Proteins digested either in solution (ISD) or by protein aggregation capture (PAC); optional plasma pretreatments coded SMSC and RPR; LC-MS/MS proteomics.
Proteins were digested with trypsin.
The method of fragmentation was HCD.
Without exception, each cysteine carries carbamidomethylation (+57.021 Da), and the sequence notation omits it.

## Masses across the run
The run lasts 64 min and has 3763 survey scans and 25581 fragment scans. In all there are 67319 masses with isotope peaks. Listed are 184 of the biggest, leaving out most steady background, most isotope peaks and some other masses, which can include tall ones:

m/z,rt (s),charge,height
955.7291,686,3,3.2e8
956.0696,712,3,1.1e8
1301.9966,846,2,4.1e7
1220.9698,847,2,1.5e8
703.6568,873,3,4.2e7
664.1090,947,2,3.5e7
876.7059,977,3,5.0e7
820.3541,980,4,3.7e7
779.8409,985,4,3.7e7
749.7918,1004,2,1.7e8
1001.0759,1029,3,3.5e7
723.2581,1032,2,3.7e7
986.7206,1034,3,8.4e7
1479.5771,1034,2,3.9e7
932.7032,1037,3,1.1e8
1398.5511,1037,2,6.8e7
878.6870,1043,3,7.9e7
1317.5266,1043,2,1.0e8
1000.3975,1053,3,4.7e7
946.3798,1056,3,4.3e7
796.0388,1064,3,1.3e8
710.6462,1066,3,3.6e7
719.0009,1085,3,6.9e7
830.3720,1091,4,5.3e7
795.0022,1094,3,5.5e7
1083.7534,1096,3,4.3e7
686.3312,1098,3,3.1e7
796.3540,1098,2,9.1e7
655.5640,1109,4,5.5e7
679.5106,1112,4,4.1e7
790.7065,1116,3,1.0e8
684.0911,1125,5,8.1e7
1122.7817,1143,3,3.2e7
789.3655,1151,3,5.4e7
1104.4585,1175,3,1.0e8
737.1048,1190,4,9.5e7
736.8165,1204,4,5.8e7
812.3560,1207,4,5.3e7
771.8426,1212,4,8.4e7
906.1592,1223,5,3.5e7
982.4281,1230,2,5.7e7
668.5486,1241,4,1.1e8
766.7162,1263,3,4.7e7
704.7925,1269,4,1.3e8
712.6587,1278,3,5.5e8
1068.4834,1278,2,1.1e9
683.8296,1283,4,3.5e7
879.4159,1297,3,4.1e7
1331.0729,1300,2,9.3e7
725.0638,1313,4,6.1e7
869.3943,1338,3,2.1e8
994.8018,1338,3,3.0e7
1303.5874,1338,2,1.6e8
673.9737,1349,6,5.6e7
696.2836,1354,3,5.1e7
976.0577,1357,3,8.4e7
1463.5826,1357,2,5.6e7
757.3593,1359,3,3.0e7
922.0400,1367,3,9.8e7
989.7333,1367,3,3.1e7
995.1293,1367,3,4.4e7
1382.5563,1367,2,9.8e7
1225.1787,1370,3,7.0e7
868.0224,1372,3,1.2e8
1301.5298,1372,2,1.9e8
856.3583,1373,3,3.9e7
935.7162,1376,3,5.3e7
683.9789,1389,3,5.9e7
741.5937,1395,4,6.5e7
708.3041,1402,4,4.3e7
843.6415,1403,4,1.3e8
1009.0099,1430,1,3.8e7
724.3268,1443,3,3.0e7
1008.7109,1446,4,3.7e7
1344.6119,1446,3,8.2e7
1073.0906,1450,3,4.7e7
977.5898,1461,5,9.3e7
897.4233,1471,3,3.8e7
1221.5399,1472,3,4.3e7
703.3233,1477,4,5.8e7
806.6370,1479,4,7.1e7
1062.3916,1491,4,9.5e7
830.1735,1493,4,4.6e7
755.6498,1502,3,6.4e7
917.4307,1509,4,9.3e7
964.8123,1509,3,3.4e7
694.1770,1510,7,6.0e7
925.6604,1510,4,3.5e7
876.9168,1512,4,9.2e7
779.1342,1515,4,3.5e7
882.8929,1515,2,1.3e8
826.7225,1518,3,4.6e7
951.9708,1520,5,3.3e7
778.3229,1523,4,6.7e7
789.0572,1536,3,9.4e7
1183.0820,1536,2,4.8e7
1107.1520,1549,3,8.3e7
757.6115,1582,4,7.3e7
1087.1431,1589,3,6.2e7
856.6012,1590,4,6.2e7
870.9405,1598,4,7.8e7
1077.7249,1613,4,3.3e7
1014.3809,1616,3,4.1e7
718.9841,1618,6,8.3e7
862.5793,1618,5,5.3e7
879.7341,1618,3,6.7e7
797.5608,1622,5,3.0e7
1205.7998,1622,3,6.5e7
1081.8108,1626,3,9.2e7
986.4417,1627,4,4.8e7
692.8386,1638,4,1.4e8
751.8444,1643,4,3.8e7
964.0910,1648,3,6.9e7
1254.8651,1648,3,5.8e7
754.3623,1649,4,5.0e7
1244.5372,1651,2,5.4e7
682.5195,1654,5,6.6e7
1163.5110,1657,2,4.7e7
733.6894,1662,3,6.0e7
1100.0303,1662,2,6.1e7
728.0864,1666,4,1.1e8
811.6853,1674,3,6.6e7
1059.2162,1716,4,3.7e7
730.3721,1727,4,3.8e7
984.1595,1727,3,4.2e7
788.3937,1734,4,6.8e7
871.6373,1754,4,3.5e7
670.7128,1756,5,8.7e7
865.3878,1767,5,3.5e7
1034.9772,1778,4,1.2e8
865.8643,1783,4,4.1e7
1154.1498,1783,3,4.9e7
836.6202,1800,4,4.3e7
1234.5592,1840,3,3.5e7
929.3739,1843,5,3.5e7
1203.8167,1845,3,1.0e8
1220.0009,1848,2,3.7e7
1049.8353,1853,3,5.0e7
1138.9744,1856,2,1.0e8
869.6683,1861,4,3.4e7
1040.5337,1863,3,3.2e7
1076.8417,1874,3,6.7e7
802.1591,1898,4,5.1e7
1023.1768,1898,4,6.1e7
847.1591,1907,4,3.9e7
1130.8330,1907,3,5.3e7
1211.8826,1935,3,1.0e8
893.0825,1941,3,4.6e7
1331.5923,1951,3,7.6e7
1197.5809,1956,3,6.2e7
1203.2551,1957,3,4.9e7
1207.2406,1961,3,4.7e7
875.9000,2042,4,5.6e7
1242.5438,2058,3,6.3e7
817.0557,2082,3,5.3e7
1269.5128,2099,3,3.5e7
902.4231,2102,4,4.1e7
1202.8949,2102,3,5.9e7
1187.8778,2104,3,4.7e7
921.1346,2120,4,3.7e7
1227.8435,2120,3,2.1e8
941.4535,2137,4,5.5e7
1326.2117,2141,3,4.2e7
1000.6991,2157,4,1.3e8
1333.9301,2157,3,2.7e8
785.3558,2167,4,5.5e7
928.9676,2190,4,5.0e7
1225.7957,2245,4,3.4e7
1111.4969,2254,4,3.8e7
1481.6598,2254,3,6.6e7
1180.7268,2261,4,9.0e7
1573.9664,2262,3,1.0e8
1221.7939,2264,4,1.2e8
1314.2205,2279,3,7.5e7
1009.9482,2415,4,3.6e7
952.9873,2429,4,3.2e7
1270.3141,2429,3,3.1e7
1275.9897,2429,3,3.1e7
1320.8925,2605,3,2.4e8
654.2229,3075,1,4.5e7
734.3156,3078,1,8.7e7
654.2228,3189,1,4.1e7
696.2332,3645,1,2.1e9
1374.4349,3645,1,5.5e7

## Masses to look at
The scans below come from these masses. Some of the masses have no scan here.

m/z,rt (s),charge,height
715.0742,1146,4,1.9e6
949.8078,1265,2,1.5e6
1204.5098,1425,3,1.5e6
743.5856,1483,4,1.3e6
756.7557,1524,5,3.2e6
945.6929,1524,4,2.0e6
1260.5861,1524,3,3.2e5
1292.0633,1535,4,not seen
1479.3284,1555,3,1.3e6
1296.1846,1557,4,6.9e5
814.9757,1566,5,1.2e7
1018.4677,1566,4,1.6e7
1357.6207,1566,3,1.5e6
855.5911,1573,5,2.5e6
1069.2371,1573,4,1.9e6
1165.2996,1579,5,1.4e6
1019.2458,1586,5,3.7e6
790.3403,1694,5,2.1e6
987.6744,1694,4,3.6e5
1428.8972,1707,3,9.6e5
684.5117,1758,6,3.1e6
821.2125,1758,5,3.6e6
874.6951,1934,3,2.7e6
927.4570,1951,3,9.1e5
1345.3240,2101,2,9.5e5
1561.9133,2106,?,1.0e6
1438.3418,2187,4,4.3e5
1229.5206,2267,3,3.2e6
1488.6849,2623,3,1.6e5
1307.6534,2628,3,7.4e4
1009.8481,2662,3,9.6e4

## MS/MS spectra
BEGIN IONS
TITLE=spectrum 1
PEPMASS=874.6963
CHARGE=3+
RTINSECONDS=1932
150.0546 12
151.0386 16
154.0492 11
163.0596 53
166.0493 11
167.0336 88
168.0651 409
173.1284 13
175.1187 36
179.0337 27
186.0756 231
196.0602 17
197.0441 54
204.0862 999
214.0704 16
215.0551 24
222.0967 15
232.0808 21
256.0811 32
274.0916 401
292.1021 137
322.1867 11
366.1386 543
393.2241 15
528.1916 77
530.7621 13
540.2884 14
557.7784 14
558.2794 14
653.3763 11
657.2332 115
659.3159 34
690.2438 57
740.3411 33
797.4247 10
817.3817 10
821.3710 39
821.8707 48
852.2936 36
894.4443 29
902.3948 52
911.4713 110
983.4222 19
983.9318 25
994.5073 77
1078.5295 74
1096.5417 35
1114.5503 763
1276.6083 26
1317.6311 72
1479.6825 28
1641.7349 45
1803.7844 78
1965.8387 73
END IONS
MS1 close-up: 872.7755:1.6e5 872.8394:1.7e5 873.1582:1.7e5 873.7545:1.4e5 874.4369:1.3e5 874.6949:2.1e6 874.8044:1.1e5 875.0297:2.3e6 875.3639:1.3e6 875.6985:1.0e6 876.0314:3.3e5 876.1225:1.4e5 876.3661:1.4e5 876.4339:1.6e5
Ions assigned:
y1 +R: 175.12
y2 +F: 322.19
y3 +A: 393.22
y4 +F: 540.29
y5 +L: 653.38
y7 +GS: 797.42
HexNAc-2H2O: 168.07
HexNAc-H2O: 186.08
HexNAc: 204.09
NeuAc-H2O: 274.09
NeuAc: 292.10
HexHexNAc: 366.14
Hex2HexNAc: 528.19
Y1++: 557.78
HexHexNAcNeuAc: 657.23
Y2++: 659.32
Y3++: 740.34
Y4++: 821.37
Y5++: 902.39
Y0: 911.47
Y1: 1114.55
Y2: 1317.63
Y3: 1479.68
Y4: 1641.73
Y5: 1803.78
Y1++ 13C: 558.28
Y4++ 13C: 821.87
Peptide: N[Glycan:HexNAc3Hex5NeuAc1]GSLFAFR
Match confidence: 0.90

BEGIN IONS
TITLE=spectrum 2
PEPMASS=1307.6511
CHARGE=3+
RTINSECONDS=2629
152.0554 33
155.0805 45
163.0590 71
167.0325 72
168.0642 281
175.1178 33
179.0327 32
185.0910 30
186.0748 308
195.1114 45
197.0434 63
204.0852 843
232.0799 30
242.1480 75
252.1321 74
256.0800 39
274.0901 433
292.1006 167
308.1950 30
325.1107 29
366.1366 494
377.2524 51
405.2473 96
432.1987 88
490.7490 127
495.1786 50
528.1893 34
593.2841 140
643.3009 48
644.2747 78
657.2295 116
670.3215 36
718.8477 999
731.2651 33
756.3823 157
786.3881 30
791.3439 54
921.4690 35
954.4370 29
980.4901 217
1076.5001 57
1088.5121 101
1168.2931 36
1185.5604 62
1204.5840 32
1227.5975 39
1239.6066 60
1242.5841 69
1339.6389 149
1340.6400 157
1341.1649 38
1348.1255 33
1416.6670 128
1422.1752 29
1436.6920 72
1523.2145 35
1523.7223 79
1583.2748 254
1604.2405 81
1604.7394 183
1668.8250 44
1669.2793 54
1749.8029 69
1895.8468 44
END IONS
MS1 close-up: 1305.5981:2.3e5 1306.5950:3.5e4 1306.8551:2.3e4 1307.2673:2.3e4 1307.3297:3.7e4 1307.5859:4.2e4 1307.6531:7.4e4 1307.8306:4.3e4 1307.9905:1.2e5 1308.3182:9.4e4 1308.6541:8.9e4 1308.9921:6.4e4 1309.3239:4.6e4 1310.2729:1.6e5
Ions assigned:
y10: 1076.50
y11 +K: 1204.58
y13 +PD: 1416.67
y29++: 1583.27
b2 +IQ: 242.15
b6: 643.30
b7 +I: 756.38
Peptide: IQQDTGIPEEDQELLQEAGLALIPDKPATQCISDGK
Match confidence: 0.60

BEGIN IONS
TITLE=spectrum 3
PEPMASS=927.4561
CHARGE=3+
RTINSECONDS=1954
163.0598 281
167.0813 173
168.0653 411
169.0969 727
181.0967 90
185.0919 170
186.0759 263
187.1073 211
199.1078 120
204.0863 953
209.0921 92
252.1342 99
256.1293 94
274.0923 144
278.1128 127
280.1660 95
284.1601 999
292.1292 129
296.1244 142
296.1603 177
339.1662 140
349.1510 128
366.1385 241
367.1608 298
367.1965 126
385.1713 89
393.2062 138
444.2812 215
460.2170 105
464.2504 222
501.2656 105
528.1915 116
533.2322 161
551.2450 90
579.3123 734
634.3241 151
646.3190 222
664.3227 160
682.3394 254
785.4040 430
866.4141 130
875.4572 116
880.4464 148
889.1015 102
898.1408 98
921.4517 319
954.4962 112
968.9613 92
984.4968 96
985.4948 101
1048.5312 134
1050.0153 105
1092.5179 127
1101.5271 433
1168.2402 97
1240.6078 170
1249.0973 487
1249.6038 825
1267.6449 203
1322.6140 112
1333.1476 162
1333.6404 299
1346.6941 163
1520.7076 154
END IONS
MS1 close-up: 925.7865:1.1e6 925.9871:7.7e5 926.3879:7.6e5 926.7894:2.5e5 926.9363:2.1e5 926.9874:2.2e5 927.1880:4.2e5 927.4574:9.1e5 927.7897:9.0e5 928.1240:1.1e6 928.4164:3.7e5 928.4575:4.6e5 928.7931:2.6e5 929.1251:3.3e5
Ions assigned:
y2 +AP: 187.11
y3 +P: 284.16
y6 +PPT: 579.31
y14: 1267.64
y14++: 634.32
y22++: 1050.02
b4: 385.17
b7 +PSI: 682.34
b9 +PT: 880.45
b11 +PA: 1048.53
b23++: 1101.53
b26++ +PPT: 1249.10
b28++ +PA: 1333.15
y2-H2O: 169.10
y4-H2O: 367.20
y5-H2O: 464.25
b2-H2O: 209.09
b3-H2O: 296.12
b4-H2O: 367.16
b6-H2O: 551.25
b7-H2O: 664.32
b13-NH3: 1322.61
b23-H2O++: 1092.52
a2: 199.11
prec-H2O+++: 921.45
PS-H2O internal: 167.08
PS internal: 185.09
PSA internal: 256.13
YQ internal: 292.13
PTP internal: 296.16
PAYQ internal: 460.22
b26++ 13C: 1249.60
b28++ 13C: 1333.64
Peptide: EPSAPSIPTPAYQSSPAGGHAPTPPTPAP
Match confidence: 0.90

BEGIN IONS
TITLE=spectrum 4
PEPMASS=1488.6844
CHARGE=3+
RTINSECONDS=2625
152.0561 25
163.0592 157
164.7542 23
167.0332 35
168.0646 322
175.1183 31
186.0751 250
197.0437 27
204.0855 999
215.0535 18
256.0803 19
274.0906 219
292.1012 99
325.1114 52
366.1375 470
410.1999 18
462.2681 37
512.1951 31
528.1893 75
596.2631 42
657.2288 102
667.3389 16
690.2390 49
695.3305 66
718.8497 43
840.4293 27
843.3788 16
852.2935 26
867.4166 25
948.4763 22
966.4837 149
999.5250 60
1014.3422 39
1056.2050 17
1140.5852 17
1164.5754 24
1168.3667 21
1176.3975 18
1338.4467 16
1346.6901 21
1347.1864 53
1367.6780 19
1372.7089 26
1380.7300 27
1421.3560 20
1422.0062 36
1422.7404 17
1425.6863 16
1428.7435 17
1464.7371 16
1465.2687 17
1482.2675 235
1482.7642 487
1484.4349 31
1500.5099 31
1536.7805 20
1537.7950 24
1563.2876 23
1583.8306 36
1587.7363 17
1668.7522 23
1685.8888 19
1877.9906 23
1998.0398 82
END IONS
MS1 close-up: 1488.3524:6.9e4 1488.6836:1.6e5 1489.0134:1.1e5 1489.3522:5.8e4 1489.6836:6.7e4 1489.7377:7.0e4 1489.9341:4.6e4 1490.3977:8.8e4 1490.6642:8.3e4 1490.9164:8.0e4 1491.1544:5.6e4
Ions assigned: no assignments
Peptide: not identified

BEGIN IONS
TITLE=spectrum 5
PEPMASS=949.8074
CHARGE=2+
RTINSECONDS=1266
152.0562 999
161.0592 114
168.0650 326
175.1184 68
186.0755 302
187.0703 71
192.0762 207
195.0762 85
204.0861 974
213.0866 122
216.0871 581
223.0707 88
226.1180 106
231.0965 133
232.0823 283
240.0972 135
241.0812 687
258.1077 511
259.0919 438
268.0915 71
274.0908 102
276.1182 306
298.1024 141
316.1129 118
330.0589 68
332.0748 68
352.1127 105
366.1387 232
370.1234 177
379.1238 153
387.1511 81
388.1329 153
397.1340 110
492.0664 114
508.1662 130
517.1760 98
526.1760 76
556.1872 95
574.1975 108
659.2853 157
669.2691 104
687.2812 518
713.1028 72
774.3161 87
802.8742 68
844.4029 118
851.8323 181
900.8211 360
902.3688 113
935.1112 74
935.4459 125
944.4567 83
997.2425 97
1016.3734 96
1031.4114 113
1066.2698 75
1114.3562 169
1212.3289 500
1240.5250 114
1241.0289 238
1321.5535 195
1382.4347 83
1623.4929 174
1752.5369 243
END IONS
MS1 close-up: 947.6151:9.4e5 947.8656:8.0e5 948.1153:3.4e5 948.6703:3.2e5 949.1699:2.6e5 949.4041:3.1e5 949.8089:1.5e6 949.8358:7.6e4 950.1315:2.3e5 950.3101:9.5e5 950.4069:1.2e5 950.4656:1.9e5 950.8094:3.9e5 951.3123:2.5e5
Ions assigned: no assignments
Peptide: not identified

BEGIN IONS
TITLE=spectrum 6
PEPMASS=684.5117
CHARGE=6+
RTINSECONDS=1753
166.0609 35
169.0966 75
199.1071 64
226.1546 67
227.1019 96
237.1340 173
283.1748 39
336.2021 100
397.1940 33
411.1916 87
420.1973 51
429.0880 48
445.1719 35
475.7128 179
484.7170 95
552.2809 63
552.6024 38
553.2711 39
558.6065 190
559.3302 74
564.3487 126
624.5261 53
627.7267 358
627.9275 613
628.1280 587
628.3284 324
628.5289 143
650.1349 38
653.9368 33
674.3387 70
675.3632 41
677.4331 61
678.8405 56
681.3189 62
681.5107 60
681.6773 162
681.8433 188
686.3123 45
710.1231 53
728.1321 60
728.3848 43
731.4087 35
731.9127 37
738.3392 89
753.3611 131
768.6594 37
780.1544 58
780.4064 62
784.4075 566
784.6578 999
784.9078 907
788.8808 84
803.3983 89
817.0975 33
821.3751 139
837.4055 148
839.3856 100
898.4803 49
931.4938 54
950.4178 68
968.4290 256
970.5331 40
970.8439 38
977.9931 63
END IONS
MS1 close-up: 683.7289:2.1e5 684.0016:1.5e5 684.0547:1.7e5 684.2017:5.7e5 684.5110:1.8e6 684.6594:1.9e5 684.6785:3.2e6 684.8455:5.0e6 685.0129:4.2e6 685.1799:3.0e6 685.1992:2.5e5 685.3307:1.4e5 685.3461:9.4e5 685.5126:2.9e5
Ions assigned:
y5: 559.33
y7 +ED: 803.40
y8 +K: 931.49
y14++: 753.36
y15++ +A: 788.88
y16++ +P: 837.41
y16+++: 558.61
y19++ +PAL: 977.99
y24+++: 817.10
b2 +VH: 237.13
b3 +V: 336.20
b5 +SE: 552.28
b6 +E: 681.32
b7 +G: 738.34
b8 +T: 839.39
b8++: 420.20
b9 +E: 968.43
b9++: 484.72
b8-H2O: 821.38
b8-H2O++: 411.19
b9-H2O: 950.42
b9-H2O++: 475.71
prec-H2O^6: 681.51
prec-NH3^6: 681.68
GPK internal: 283.17
PEAM[Oxidation] internal: 445.17
PEAM[Oxidation]LQ internal: 686.31
prec-NH3^6 13C: 681.84
Peptide: VHVSEEGTEPEAM[Oxidation]LQVLGPKPALPAGTEDTAKEDAANRK
Match confidence: 0.90

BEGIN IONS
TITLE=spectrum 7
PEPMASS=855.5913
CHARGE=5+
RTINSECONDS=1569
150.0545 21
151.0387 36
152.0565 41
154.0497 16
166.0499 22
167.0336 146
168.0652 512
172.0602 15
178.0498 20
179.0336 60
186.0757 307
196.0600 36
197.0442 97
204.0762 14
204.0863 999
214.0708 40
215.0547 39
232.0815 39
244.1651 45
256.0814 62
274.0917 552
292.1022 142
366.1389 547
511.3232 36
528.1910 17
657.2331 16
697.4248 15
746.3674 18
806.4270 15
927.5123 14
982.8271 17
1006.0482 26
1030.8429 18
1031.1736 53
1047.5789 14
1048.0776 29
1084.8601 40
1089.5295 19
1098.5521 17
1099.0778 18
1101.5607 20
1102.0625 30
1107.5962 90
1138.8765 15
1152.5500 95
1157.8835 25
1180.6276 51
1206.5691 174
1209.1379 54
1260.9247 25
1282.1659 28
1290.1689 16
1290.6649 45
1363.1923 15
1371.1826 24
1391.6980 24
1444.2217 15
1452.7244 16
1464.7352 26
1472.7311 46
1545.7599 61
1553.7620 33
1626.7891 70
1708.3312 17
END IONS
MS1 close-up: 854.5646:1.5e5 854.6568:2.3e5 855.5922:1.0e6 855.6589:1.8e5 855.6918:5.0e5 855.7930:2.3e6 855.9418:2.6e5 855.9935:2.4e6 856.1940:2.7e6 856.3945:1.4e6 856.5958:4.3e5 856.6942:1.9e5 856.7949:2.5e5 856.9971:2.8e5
Ions assigned:
y2 +PK: 244.17
y5 +GPL: 511.32
y7 +SV: 697.42
y9 +TE: 927.51
HexNAc-2H2O: 168.07
HexNAc-H2O: 186.08
HexNAc: 204.09
NeuAc-H2O: 274.09
NeuAc: 292.10
HexHexNAc: 366.14
Hex2HexNAc: 528.19
HexHexNAcNeuAc: 657.23
Y2+++: 806.43
Y0++: 1006.05
Y1++: 1107.60
Y1+Fuc++: 1180.63
Y2++: 1209.14
Y2+Fuc++: 1282.17
Y3++: 1290.17
Y4++: 1371.18
Y3++ 13C: 1290.66
Peptide: KLHINHNN[Glycan:HexNAc5Hex5Fuc1NeuAc1]LTESVGPLPK
Match confidence: 0.90

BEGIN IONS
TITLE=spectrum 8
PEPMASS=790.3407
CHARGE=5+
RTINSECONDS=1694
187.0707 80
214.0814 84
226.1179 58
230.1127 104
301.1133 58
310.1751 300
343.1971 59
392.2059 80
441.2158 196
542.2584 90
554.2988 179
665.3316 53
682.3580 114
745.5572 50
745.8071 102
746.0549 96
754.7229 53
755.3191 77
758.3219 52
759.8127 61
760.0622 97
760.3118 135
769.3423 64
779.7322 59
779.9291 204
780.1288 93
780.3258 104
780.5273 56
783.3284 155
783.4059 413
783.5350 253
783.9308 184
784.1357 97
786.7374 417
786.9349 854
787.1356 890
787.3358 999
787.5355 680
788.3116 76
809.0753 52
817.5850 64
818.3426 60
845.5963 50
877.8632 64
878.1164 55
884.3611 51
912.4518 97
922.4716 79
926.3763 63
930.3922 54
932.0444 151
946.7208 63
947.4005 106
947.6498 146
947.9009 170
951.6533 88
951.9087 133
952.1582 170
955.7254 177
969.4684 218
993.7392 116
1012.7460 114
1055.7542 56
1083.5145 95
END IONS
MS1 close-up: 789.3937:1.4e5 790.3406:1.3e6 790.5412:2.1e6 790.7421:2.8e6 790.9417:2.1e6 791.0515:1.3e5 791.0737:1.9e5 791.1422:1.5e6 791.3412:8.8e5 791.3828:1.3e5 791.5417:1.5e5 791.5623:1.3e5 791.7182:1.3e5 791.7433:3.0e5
Ions assigned:
y2 +YK: 310.18
y3 +M: 441.22
y4 +L: 554.30
y5 +Q: 682.36
y6 +T: 783.41
y6++: 392.21
y7 +E: 912.45
y8 +G: 969.47
y9 +N: 1083.51
y9++: 542.26
b15++: 818.34
b24+++: 932.04
b25+++ +A: 955.73
b26+++ +N: 993.74
b27+++ +G: 1012.75
b28+++ +E: 1055.75
y5-NH3: 665.33
b3-H2O: 214.08
b4-H2O: 301.11
prec-H2O^5: 786.74
prec-NH3^5: 786.93
TQL internal: 343.20
prec-NH3^5 13C: 787.14
prec-NH3^5 13C2: 787.34
prec-NH3^5 13C3: 787.54
Peptide: GSSSCNVRPACTDKDYFYTHTACDANGETQLMYK
Match confidence: 0.90

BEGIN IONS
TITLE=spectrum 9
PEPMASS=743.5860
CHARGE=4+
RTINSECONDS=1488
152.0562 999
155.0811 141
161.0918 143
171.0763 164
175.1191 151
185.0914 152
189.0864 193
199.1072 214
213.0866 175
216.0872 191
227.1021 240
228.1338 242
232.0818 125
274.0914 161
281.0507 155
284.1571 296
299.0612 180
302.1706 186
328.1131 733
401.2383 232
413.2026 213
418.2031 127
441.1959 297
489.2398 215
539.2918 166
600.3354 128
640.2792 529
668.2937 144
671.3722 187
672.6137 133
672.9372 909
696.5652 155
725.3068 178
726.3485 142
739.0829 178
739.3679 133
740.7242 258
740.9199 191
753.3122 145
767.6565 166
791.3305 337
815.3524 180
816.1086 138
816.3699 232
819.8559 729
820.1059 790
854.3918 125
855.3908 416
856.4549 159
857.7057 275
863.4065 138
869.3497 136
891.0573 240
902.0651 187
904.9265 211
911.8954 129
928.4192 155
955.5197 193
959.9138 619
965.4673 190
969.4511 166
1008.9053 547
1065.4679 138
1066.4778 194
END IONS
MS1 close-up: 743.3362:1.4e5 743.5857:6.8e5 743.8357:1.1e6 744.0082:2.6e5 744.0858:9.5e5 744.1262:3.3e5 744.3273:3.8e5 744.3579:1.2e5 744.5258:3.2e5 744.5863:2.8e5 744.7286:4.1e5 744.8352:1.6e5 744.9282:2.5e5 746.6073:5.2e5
Ions assigned:
y6: 869.35
y8 +PV: 1065.47
y18+++: 672.61
b2 +TS: 189.09
b3 +I: 302.17
b4 +V: 401.24
b6 +QA: 600.34
b7 +A: 671.37
b10 +AGG: 856.45
b11 +V: 955.52
b2-H2O: 171.08
b3-H2O: 284.16
a2: 161.09
prec-NH3++++: 739.08
y8 13C: 1066.48
Peptide: TSIVQAAAGGVPGGGS[Phospho]NN[Deamidated]GKTPVCHQCHK at M+1
Match confidence: 0.70
Other contenders: TSIVQAAAGGVPGGGS[Phospho]N[Deamidated]NGKTPVCHQCHK at M+1 0.15

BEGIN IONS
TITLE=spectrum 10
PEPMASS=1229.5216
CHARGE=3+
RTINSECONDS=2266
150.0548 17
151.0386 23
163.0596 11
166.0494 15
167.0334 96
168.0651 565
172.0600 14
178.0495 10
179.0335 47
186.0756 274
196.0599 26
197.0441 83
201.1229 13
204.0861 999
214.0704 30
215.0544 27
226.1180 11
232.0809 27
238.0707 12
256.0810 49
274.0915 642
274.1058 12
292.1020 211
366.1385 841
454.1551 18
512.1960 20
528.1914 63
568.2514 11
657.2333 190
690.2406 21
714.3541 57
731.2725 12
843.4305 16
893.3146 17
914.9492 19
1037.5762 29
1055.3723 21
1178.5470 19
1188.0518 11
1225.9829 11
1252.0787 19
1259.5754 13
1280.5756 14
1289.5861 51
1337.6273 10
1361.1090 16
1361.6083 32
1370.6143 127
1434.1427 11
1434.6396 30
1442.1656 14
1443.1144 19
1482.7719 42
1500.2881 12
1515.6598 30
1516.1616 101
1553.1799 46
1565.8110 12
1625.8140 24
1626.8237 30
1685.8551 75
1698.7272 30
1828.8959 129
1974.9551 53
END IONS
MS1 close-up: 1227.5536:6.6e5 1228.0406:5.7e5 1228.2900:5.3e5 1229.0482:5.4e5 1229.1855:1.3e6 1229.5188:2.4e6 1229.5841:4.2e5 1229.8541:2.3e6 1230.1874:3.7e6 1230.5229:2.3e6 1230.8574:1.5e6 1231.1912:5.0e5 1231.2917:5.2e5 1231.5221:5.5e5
Ions assigned: no assignments
Peptide: unassigned

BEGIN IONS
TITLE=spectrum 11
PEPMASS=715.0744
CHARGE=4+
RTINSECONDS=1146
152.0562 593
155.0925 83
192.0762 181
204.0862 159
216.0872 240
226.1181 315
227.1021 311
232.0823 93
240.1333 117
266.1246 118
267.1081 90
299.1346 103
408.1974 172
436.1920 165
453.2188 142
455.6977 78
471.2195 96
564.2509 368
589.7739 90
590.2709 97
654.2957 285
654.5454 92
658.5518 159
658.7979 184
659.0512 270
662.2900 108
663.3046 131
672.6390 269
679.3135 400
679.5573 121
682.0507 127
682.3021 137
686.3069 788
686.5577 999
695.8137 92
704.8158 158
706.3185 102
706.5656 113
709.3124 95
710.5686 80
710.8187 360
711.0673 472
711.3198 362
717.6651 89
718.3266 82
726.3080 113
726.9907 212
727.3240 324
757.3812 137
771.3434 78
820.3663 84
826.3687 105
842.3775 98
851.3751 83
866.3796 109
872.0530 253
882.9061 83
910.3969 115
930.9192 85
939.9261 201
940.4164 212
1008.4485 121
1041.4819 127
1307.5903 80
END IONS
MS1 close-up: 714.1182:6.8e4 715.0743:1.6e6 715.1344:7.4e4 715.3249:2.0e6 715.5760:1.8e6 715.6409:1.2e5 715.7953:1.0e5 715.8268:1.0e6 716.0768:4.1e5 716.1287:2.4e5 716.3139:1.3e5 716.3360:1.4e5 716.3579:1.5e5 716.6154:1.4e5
Ions assigned:
y6: 679.31
y7 +Y: 842.38
y24+++: 910.40
b6: 726.31
b9 +TTL: 1041.48
b10++ +H: 589.77
b11 +E: 1307.59
b11++: 654.30
b12++ +T: 704.82
b16++: 882.91
b17++ +N: 939.93
b18++ +H: 1008.45
b18+++: 672.64
b19+++ +Y: 726.99
b22+++ +PSN: 826.37
b23+++ +H: 872.05
y2-H2O: 226.12
y2-NH3: 227.10
y5-H2O: 564.25
y6-NH3: 662.29
b2-H2O: 240.13
b8-H2O++: 455.70
b12-H2O++: 695.81
b17-H2O++: 930.92
prec-H2O++++: 710.57
prec-NH3++++: 710.82
PSN internal: 299.13
PSNH internal: 436.19
PTTGN internal: 471.22
b10++ 13C: 590.27
prec-NH3++++ 13C: 711.07
prec-NH3++++ 13C2: 711.32
b19+++ 13C: 727.32
Peptide: KEEDSHTTLHETPTTGNHYPSNHQP
Match confidence: 0.99

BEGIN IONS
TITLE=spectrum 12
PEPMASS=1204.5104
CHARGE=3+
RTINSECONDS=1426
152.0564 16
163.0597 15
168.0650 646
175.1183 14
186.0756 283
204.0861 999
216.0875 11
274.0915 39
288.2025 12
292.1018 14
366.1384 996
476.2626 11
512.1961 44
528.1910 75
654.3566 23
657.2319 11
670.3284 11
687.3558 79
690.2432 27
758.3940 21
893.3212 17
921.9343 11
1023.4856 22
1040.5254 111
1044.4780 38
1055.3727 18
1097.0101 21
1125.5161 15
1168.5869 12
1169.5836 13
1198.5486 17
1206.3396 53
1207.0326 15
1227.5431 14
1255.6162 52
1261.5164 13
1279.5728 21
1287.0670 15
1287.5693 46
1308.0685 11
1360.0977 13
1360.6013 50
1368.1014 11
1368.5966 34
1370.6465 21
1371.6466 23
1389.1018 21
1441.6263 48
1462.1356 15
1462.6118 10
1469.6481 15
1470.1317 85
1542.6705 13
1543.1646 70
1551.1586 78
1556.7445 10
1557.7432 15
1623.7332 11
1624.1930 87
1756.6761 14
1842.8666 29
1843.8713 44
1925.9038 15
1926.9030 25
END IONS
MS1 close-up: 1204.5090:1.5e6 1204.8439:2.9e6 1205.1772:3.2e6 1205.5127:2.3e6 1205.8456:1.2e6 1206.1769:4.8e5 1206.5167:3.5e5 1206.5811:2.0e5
Ions assigned:
y1 +R: 175.12
y4 +PGF: 476.26
y7 +PGG: 687.36
y8 +A: 758.39
y12: 1040.53
y14 +GA: 1168.59
y15 +S: 1255.62
y16 +D: 1370.65
y18 +SV: 1556.74
y7-NH3: 670.33
HexNAc-2H2O: 168.07
HexNAc-H2O: 186.08
HexNAc: 204.09
HexHexNAc: 366.14
HexHexNAcFuc: 512.20
Hex2HexNAc: 528.19
Y0++: 921.93
Y4++: 1287.07
Y5++: 1368.10
Y0: 1842.87
y14 13C: 1169.58
Y5++ 13C: 1368.60
y16 13C: 1371.65
y18 13C: 1557.74
Y0 13C: 1843.87
Peptide: NATSVDSGAPGGAAPGGPGFR with an N-glycan of about 1769 Da, composition not settled
Match confidence: 0.90

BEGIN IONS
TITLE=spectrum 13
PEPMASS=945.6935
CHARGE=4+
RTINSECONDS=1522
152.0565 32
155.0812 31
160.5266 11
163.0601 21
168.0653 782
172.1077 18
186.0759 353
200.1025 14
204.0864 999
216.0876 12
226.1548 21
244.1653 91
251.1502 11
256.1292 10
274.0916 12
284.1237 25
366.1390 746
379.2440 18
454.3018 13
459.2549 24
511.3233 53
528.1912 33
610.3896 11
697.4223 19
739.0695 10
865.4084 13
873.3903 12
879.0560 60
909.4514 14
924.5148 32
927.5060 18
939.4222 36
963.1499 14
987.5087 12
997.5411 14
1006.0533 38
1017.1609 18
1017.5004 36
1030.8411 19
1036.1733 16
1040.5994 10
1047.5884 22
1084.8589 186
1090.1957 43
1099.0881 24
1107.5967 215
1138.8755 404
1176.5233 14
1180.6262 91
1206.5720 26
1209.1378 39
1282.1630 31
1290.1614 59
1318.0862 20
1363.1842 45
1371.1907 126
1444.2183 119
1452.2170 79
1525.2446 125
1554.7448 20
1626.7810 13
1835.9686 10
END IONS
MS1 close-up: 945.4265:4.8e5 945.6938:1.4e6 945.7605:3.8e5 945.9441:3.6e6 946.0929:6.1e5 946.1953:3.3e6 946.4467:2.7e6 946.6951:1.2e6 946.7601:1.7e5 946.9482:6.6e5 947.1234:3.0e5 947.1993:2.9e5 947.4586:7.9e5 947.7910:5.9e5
Ions assigned:
y2 +PK: 244.17
y4 +PL: 454.30
y5 +G: 511.32
y6 +V: 610.39
y7 +S: 697.42
y9 +TE: 927.51
y10 +L: 1040.60
b3 +KLH: 379.24
y2-H2O: 226.15
HexNAc-2H2O: 168.07
HexNAc-H2O: 186.08
HexNAc: 204.09
HexHexNAc: 366.14
Hex2HexNAc: 528.19
Y0++: 1006.05
Y1++: 1107.60
Y1+Fuc++: 1180.63
Y2++: 1209.14
Y2+Fuc++: 1282.16
Y3++: 1290.16
Y4++: 1371.19
Y5++: 1452.22
GP internal: 155.08
LH internal: 251.15
Peptide: KLHINHNN[Glycan:HexNAc4Hex5Fuc1]LTESVGPLPK
Match confidence: 0.90

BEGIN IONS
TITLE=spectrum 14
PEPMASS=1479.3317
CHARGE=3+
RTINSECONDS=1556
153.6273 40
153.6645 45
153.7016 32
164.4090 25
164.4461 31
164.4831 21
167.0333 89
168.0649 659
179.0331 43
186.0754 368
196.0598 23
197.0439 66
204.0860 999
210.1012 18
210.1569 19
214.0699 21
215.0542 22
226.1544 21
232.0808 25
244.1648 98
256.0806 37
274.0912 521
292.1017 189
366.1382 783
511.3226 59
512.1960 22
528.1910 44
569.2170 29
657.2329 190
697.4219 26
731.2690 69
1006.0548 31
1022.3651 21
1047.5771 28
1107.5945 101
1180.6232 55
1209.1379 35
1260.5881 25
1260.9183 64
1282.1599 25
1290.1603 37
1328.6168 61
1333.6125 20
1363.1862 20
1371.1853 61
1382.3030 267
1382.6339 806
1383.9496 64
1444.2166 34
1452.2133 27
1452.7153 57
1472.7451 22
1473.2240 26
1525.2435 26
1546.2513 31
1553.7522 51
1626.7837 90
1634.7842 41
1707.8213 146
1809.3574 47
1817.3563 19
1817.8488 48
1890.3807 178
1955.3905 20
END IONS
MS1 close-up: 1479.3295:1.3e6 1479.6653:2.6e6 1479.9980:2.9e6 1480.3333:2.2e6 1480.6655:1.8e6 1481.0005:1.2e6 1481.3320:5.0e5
Ions assigned: no assignments
Peptide: unknown

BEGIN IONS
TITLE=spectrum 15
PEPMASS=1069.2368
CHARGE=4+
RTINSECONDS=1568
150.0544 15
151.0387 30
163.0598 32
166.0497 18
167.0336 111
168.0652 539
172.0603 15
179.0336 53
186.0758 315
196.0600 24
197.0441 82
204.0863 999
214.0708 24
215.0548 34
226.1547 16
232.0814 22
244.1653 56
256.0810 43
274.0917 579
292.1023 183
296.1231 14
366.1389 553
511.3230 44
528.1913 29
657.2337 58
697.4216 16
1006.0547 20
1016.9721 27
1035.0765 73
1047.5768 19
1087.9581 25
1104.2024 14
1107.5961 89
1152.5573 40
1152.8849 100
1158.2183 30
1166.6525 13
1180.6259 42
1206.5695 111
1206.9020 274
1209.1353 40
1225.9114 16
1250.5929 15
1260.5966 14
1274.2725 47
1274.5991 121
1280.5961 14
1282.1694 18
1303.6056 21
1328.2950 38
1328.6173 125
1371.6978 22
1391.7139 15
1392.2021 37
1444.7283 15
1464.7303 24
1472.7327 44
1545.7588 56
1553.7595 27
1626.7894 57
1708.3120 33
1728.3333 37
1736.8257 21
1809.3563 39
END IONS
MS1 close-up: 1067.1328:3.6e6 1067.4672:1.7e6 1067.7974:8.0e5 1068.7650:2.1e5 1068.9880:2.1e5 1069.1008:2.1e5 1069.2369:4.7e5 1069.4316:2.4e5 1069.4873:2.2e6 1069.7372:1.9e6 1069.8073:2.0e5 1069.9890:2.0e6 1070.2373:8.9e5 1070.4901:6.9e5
Ions assigned: no assignments
Peptide: unidentified

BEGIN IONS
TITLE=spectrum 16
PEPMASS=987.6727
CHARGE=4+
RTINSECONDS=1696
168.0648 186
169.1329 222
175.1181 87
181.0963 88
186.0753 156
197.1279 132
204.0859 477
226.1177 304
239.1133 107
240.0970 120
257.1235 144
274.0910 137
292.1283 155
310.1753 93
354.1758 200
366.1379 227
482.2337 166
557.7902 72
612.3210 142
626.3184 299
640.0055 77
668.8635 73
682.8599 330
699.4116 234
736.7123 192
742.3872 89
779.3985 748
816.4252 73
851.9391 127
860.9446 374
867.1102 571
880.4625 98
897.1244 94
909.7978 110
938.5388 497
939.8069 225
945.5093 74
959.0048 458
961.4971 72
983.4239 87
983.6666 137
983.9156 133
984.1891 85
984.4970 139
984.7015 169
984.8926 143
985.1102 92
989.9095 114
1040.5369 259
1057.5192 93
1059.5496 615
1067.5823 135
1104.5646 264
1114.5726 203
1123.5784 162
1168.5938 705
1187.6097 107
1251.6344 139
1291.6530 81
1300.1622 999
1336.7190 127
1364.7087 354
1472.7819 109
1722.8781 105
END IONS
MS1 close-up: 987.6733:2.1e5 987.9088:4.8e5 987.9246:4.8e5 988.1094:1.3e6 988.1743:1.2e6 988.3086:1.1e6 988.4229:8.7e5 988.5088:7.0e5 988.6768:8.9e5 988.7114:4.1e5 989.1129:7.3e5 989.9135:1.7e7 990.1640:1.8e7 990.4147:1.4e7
Ions assigned:
y2 +YK: 310.18
prec-NH3++++: 983.42
prec-NH3++++ 13C: 983.67
prec-NH3++++ 13C2: 983.92
Peptide: GSSSCNVRPACTDKDYFYTHTACDANGETQLMYK
Match confidence: 0.60

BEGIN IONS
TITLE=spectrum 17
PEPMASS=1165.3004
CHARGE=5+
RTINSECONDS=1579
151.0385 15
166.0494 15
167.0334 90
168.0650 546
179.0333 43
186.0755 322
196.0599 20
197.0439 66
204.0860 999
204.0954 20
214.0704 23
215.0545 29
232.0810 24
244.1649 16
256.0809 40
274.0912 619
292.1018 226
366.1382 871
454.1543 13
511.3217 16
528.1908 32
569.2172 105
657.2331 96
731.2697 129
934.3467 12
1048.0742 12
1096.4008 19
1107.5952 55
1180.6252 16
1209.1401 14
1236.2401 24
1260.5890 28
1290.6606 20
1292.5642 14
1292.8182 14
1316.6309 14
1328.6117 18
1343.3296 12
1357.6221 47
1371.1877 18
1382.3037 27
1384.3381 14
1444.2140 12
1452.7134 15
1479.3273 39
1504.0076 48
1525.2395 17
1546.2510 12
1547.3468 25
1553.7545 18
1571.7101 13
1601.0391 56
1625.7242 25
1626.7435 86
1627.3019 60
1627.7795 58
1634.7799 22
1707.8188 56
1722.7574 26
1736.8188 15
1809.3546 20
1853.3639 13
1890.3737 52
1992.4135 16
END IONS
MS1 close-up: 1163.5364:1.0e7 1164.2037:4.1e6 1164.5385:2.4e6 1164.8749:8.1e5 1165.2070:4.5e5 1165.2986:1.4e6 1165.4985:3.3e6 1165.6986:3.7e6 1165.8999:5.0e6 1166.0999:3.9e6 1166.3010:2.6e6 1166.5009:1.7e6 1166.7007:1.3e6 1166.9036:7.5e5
Ions assigned: no assignments
Peptide: no peptide assigned

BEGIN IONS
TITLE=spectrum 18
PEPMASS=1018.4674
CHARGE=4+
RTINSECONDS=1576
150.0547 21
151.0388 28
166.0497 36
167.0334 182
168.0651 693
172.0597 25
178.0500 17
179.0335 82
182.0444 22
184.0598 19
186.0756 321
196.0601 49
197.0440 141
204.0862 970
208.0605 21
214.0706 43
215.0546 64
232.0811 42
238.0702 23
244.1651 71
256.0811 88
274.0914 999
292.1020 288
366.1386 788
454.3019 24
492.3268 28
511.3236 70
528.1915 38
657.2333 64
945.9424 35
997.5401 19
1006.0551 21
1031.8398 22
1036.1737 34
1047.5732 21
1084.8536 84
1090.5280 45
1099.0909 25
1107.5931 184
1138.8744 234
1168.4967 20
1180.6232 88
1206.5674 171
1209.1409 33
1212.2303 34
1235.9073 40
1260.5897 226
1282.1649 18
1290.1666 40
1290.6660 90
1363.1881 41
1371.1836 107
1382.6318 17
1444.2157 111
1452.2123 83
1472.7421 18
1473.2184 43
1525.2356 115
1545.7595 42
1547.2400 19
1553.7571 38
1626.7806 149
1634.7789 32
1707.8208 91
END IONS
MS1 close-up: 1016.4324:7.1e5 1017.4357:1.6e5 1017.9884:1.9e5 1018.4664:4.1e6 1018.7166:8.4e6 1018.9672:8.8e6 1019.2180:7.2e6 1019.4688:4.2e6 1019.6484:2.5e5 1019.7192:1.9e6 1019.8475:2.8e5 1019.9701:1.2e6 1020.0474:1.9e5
Ions assigned:
y2 +PK: 244.17
y4 +PL: 454.30
y5 +G: 511.32
b4: 492.33
HexNAc-2H2O: 168.07
HexNAc-H2O: 186.08
HexNAc: 204.09
NeuAc-H2O: 274.09
NeuAc: 292.10
HexHexNAc: 366.14
Hex2HexNAc: 528.19
HexHexNAcNeuAc: 657.23
Y0++: 1006.06
Y1++: 1107.59
Y1+Fuc++: 1180.62
Y2++: 1209.14
Y2+Fuc++: 1282.16
Y3++: 1290.17
Y4++: 1371.18
Y5++: 1452.21
Y3++ 13C: 1290.67
Peptide: KLHINHNN[Glycan:HexNAc4Hex5Fuc1NeuAc1]LTESVGPLPK
Match confidence: 0.90

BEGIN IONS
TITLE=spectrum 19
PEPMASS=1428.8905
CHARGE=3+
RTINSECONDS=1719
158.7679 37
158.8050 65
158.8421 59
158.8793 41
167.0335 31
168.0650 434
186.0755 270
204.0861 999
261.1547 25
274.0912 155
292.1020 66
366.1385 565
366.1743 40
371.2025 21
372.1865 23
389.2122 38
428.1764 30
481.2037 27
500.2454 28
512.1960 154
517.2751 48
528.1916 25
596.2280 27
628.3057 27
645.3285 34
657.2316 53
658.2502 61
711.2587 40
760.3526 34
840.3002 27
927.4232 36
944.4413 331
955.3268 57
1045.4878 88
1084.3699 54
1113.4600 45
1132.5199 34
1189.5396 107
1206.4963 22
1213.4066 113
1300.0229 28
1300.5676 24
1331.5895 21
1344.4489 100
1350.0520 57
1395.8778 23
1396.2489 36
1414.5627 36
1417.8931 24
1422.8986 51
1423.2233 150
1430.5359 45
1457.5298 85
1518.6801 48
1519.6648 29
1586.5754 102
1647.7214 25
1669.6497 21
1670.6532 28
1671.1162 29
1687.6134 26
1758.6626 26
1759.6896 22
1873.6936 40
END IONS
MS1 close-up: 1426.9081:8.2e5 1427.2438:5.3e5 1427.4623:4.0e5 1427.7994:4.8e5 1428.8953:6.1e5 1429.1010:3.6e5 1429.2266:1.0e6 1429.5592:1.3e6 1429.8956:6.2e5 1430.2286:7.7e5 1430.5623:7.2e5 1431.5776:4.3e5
Ions assigned:
y2 +NK: 261.15
y3 +Q: 389.21
y4 +Q: 517.28
y5 +Q: 645.33
y6 +D: 760.35
y8 +PS: 944.44
y9 +T: 1045.49
y10 +S: 1132.52
y11 +G: 1189.54
y14 +SNQ: 1518.68
y15 +E: 1647.72
y20++: 1113.46
y22++ +GE: 1206.50
y25++ +TAD: 1350.05
y26++ +E: 1414.56
b3 +DLH: 366.17
b4 +D: 481.20
b5 +D: 596.23
b6 +D: 711.26
b7 +E: 840.30
b8 +D: 955.33
b9 +E: 1084.37
b10 +E: 1213.41
b11 +M: 1344.45
b12 +L: 1457.53
b13 +E: 1586.58
b14 +T: 1687.61
b15 +A: 1758.66
b16 +D: 1873.69
b30++: 1671.12
y3-H2O: 371.20
y3-NH3: 372.19
y4-NH3: 500.25
y5-NH3: 628.31
y8-NH3: 927.42
y12-NH3: 1300.57
prec-H2O+++: 1422.90
prec-NH3+++: 1423.22
PSDQ internal: 428.18
Peptide: DLHDDDEDEEMLETADGESM[Oxidation]NTEESNQGSTPSDQQQNK
Match confidence: 0.99

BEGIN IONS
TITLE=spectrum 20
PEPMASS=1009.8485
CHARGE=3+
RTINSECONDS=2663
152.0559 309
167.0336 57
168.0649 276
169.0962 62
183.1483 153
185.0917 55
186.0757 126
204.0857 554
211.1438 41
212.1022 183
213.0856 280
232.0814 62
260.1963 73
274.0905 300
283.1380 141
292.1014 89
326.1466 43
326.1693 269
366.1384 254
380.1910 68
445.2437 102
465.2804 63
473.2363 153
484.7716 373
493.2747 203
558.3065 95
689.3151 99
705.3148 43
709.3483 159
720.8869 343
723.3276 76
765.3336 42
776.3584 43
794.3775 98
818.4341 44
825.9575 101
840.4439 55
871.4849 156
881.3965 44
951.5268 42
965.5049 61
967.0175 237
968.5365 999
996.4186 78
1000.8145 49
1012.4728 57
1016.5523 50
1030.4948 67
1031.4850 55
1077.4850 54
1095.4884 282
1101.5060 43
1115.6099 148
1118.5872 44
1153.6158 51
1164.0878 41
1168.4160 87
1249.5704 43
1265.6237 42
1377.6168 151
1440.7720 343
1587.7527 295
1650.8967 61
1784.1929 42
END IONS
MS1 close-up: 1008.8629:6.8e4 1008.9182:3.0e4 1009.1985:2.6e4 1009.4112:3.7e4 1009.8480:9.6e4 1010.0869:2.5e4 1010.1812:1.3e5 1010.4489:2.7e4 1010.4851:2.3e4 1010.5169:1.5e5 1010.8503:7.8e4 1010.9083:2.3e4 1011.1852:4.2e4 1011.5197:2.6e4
Ions assigned:
y2 +LK: 260.20
y8: 871.48
y9 +P: 968.54
y9++: 484.77
y10 +F: 1115.61
y10++: 558.31
y13 +PDL: 1440.77
y13++: 720.89
y15 +PI: 1650.90
y15++: 825.96
y18++ +PNA: 967.02
y19++ +V: 1016.55
b8: 723.33
b10 +AS: 881.40
b11 +D: 996.42
b12 +V: 1095.49
b15 +PNA: 1377.62
b17 +PI: 1587.75
b8-H2O: 705.31
b9-H2O: 776.36
b12-H2O: 1077.49
AP internal: 169.10
PI-CO internal: 183.15
PD-CO internal: 185.09
PI internal: 211.14
PN internal: 212.10
PD internal: 213.09
PNA internal: 283.14
IPD internal: 326.17
PNAP internal: 380.19
PDLF internal: 473.24
PNAPI internal: 493.27
Peptide: TSSGGSFVASDVPNAPIPDLFPPGQITDLK
Match confidence: 0.90

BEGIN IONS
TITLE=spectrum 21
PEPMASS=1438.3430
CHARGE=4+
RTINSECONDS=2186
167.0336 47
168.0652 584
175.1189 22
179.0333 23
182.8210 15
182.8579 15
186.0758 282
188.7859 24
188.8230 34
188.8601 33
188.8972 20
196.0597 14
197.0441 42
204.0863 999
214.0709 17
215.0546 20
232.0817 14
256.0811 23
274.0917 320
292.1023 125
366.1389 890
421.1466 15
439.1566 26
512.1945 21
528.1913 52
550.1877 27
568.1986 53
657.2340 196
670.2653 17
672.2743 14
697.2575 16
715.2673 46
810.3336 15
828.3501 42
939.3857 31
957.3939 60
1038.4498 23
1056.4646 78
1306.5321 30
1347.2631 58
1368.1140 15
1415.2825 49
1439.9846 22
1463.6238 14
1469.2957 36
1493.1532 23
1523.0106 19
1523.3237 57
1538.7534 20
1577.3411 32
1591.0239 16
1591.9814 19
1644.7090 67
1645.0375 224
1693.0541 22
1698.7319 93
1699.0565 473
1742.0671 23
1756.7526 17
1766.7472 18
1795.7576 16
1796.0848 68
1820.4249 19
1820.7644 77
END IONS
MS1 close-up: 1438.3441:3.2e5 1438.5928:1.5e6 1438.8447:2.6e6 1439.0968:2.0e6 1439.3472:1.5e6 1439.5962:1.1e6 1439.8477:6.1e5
Ions assigned: no assignments
Peptide: no reliable match

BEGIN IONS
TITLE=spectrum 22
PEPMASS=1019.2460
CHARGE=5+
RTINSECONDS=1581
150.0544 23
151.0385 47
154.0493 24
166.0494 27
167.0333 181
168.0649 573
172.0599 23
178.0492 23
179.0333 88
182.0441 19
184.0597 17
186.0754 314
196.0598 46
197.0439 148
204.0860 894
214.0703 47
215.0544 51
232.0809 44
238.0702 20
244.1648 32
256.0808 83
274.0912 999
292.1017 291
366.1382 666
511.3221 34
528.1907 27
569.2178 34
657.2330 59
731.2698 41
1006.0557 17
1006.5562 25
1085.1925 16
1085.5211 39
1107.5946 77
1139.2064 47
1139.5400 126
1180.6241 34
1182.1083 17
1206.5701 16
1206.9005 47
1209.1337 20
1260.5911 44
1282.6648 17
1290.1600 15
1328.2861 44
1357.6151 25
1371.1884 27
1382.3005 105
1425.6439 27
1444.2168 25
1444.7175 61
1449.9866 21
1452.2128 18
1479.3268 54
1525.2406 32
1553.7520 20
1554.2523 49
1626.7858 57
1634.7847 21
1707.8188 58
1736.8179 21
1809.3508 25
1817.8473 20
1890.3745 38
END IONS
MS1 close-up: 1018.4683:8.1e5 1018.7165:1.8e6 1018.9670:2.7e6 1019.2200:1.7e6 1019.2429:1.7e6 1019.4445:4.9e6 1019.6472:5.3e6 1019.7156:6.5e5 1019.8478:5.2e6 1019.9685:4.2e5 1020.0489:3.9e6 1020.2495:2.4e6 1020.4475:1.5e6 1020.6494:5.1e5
Ions assigned: no assignments
Peptide: unknown

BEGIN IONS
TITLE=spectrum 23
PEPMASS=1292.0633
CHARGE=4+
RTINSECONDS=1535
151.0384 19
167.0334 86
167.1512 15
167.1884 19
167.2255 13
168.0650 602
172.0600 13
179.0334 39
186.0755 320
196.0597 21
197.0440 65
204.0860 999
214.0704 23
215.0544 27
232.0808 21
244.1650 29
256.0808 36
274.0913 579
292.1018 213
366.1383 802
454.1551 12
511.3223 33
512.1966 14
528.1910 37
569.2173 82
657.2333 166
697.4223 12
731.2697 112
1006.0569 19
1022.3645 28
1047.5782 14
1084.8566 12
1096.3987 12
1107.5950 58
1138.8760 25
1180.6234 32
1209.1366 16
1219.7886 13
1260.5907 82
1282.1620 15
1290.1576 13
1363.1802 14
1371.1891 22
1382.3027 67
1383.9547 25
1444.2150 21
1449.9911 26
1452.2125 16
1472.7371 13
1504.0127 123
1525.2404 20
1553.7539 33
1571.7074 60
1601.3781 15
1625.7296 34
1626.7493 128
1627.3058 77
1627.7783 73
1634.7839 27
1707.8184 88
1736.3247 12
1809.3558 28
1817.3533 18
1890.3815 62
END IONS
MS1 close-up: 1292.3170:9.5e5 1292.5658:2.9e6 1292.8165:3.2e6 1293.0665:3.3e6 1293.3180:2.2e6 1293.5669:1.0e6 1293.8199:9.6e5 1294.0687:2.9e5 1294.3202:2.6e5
Ions assigned: no assignments
Peptide: unknown

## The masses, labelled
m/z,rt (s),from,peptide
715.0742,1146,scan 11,KEEDSHTTLHETPTTGNHYPSNHQP
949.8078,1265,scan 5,not assigned
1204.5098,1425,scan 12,NATSVDSGAPGGAAPGGPGFR plus an N-glycan near 1769 Da; its composition is open
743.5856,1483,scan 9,TSIVQAAAGGVPGGGS[Phospho]NN[Deamidated]GKTPVCHQCHK at M+1 (uncertain)
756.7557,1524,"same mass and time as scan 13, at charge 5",KLHINHNN[Glycan:HexNAc4Hex5Fuc1]LTESVGPLPK
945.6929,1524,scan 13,KLHINHNN[Glycan:HexNAc4Hex5Fuc1]LTESVGPLPK
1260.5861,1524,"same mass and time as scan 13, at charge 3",KLHINHNN[Glycan:HexNAc4Hex5Fuc1]LTESVGPLPK
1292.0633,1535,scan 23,not assigned
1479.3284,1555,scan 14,not assigned
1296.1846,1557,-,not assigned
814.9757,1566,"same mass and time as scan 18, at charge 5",KLHINHNN[Glycan:HexNAc4Hex5Fuc1NeuAc1]LTESVGPLPK
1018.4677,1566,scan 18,KLHINHNN[Glycan:HexNAc4Hex5Fuc1NeuAc1]LTESVGPLPK
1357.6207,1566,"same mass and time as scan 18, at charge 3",KLHINHNN[Glycan:HexNAc4Hex5Fuc1NeuAc1]LTESVGPLPK
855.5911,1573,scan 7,KLHINHNN[Glycan:HexNAc5Hex5Fuc1NeuAc1]LTESVGPLPK
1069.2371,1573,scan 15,not assigned
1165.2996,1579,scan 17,not assigned
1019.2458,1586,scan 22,not assigned
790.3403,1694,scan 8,GSSSCNVRPACTDKDYFYTHTACDANGETQLMYK
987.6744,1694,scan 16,GSSSCNVRPACTDKDYFYTHTACDANGETQLMYK (uncertain)
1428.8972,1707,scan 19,DLHDDDEDEEMLETADGESM[Oxidation]NTEESNQGSTPSDQQQNK
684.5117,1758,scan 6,VHVSEEGTEPEAM[Oxidation]LQVLGPKPALPAGTEDTAKEDAANRK
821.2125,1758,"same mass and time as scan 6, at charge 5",VHVSEEGTEPEAM[Oxidation]LQVLGPKPALPAGTEDTAKEDAANRK
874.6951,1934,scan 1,N[Glycan:HexNAc3Hex5NeuAc1]GSLFAFR
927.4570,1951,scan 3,EPSAPSIPTPAYQSSPAGGHAPTPPTPAP
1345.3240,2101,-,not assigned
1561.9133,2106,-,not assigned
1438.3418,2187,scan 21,not assigned
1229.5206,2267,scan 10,not assigned
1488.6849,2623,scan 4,not assigned
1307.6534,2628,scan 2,IQQDTGIPEEDQELLQEAGLALIPDKPATQCISDGK (uncertain)
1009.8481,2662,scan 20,TSSGGSFVASDVPNAPIPDLFPPGQITDLK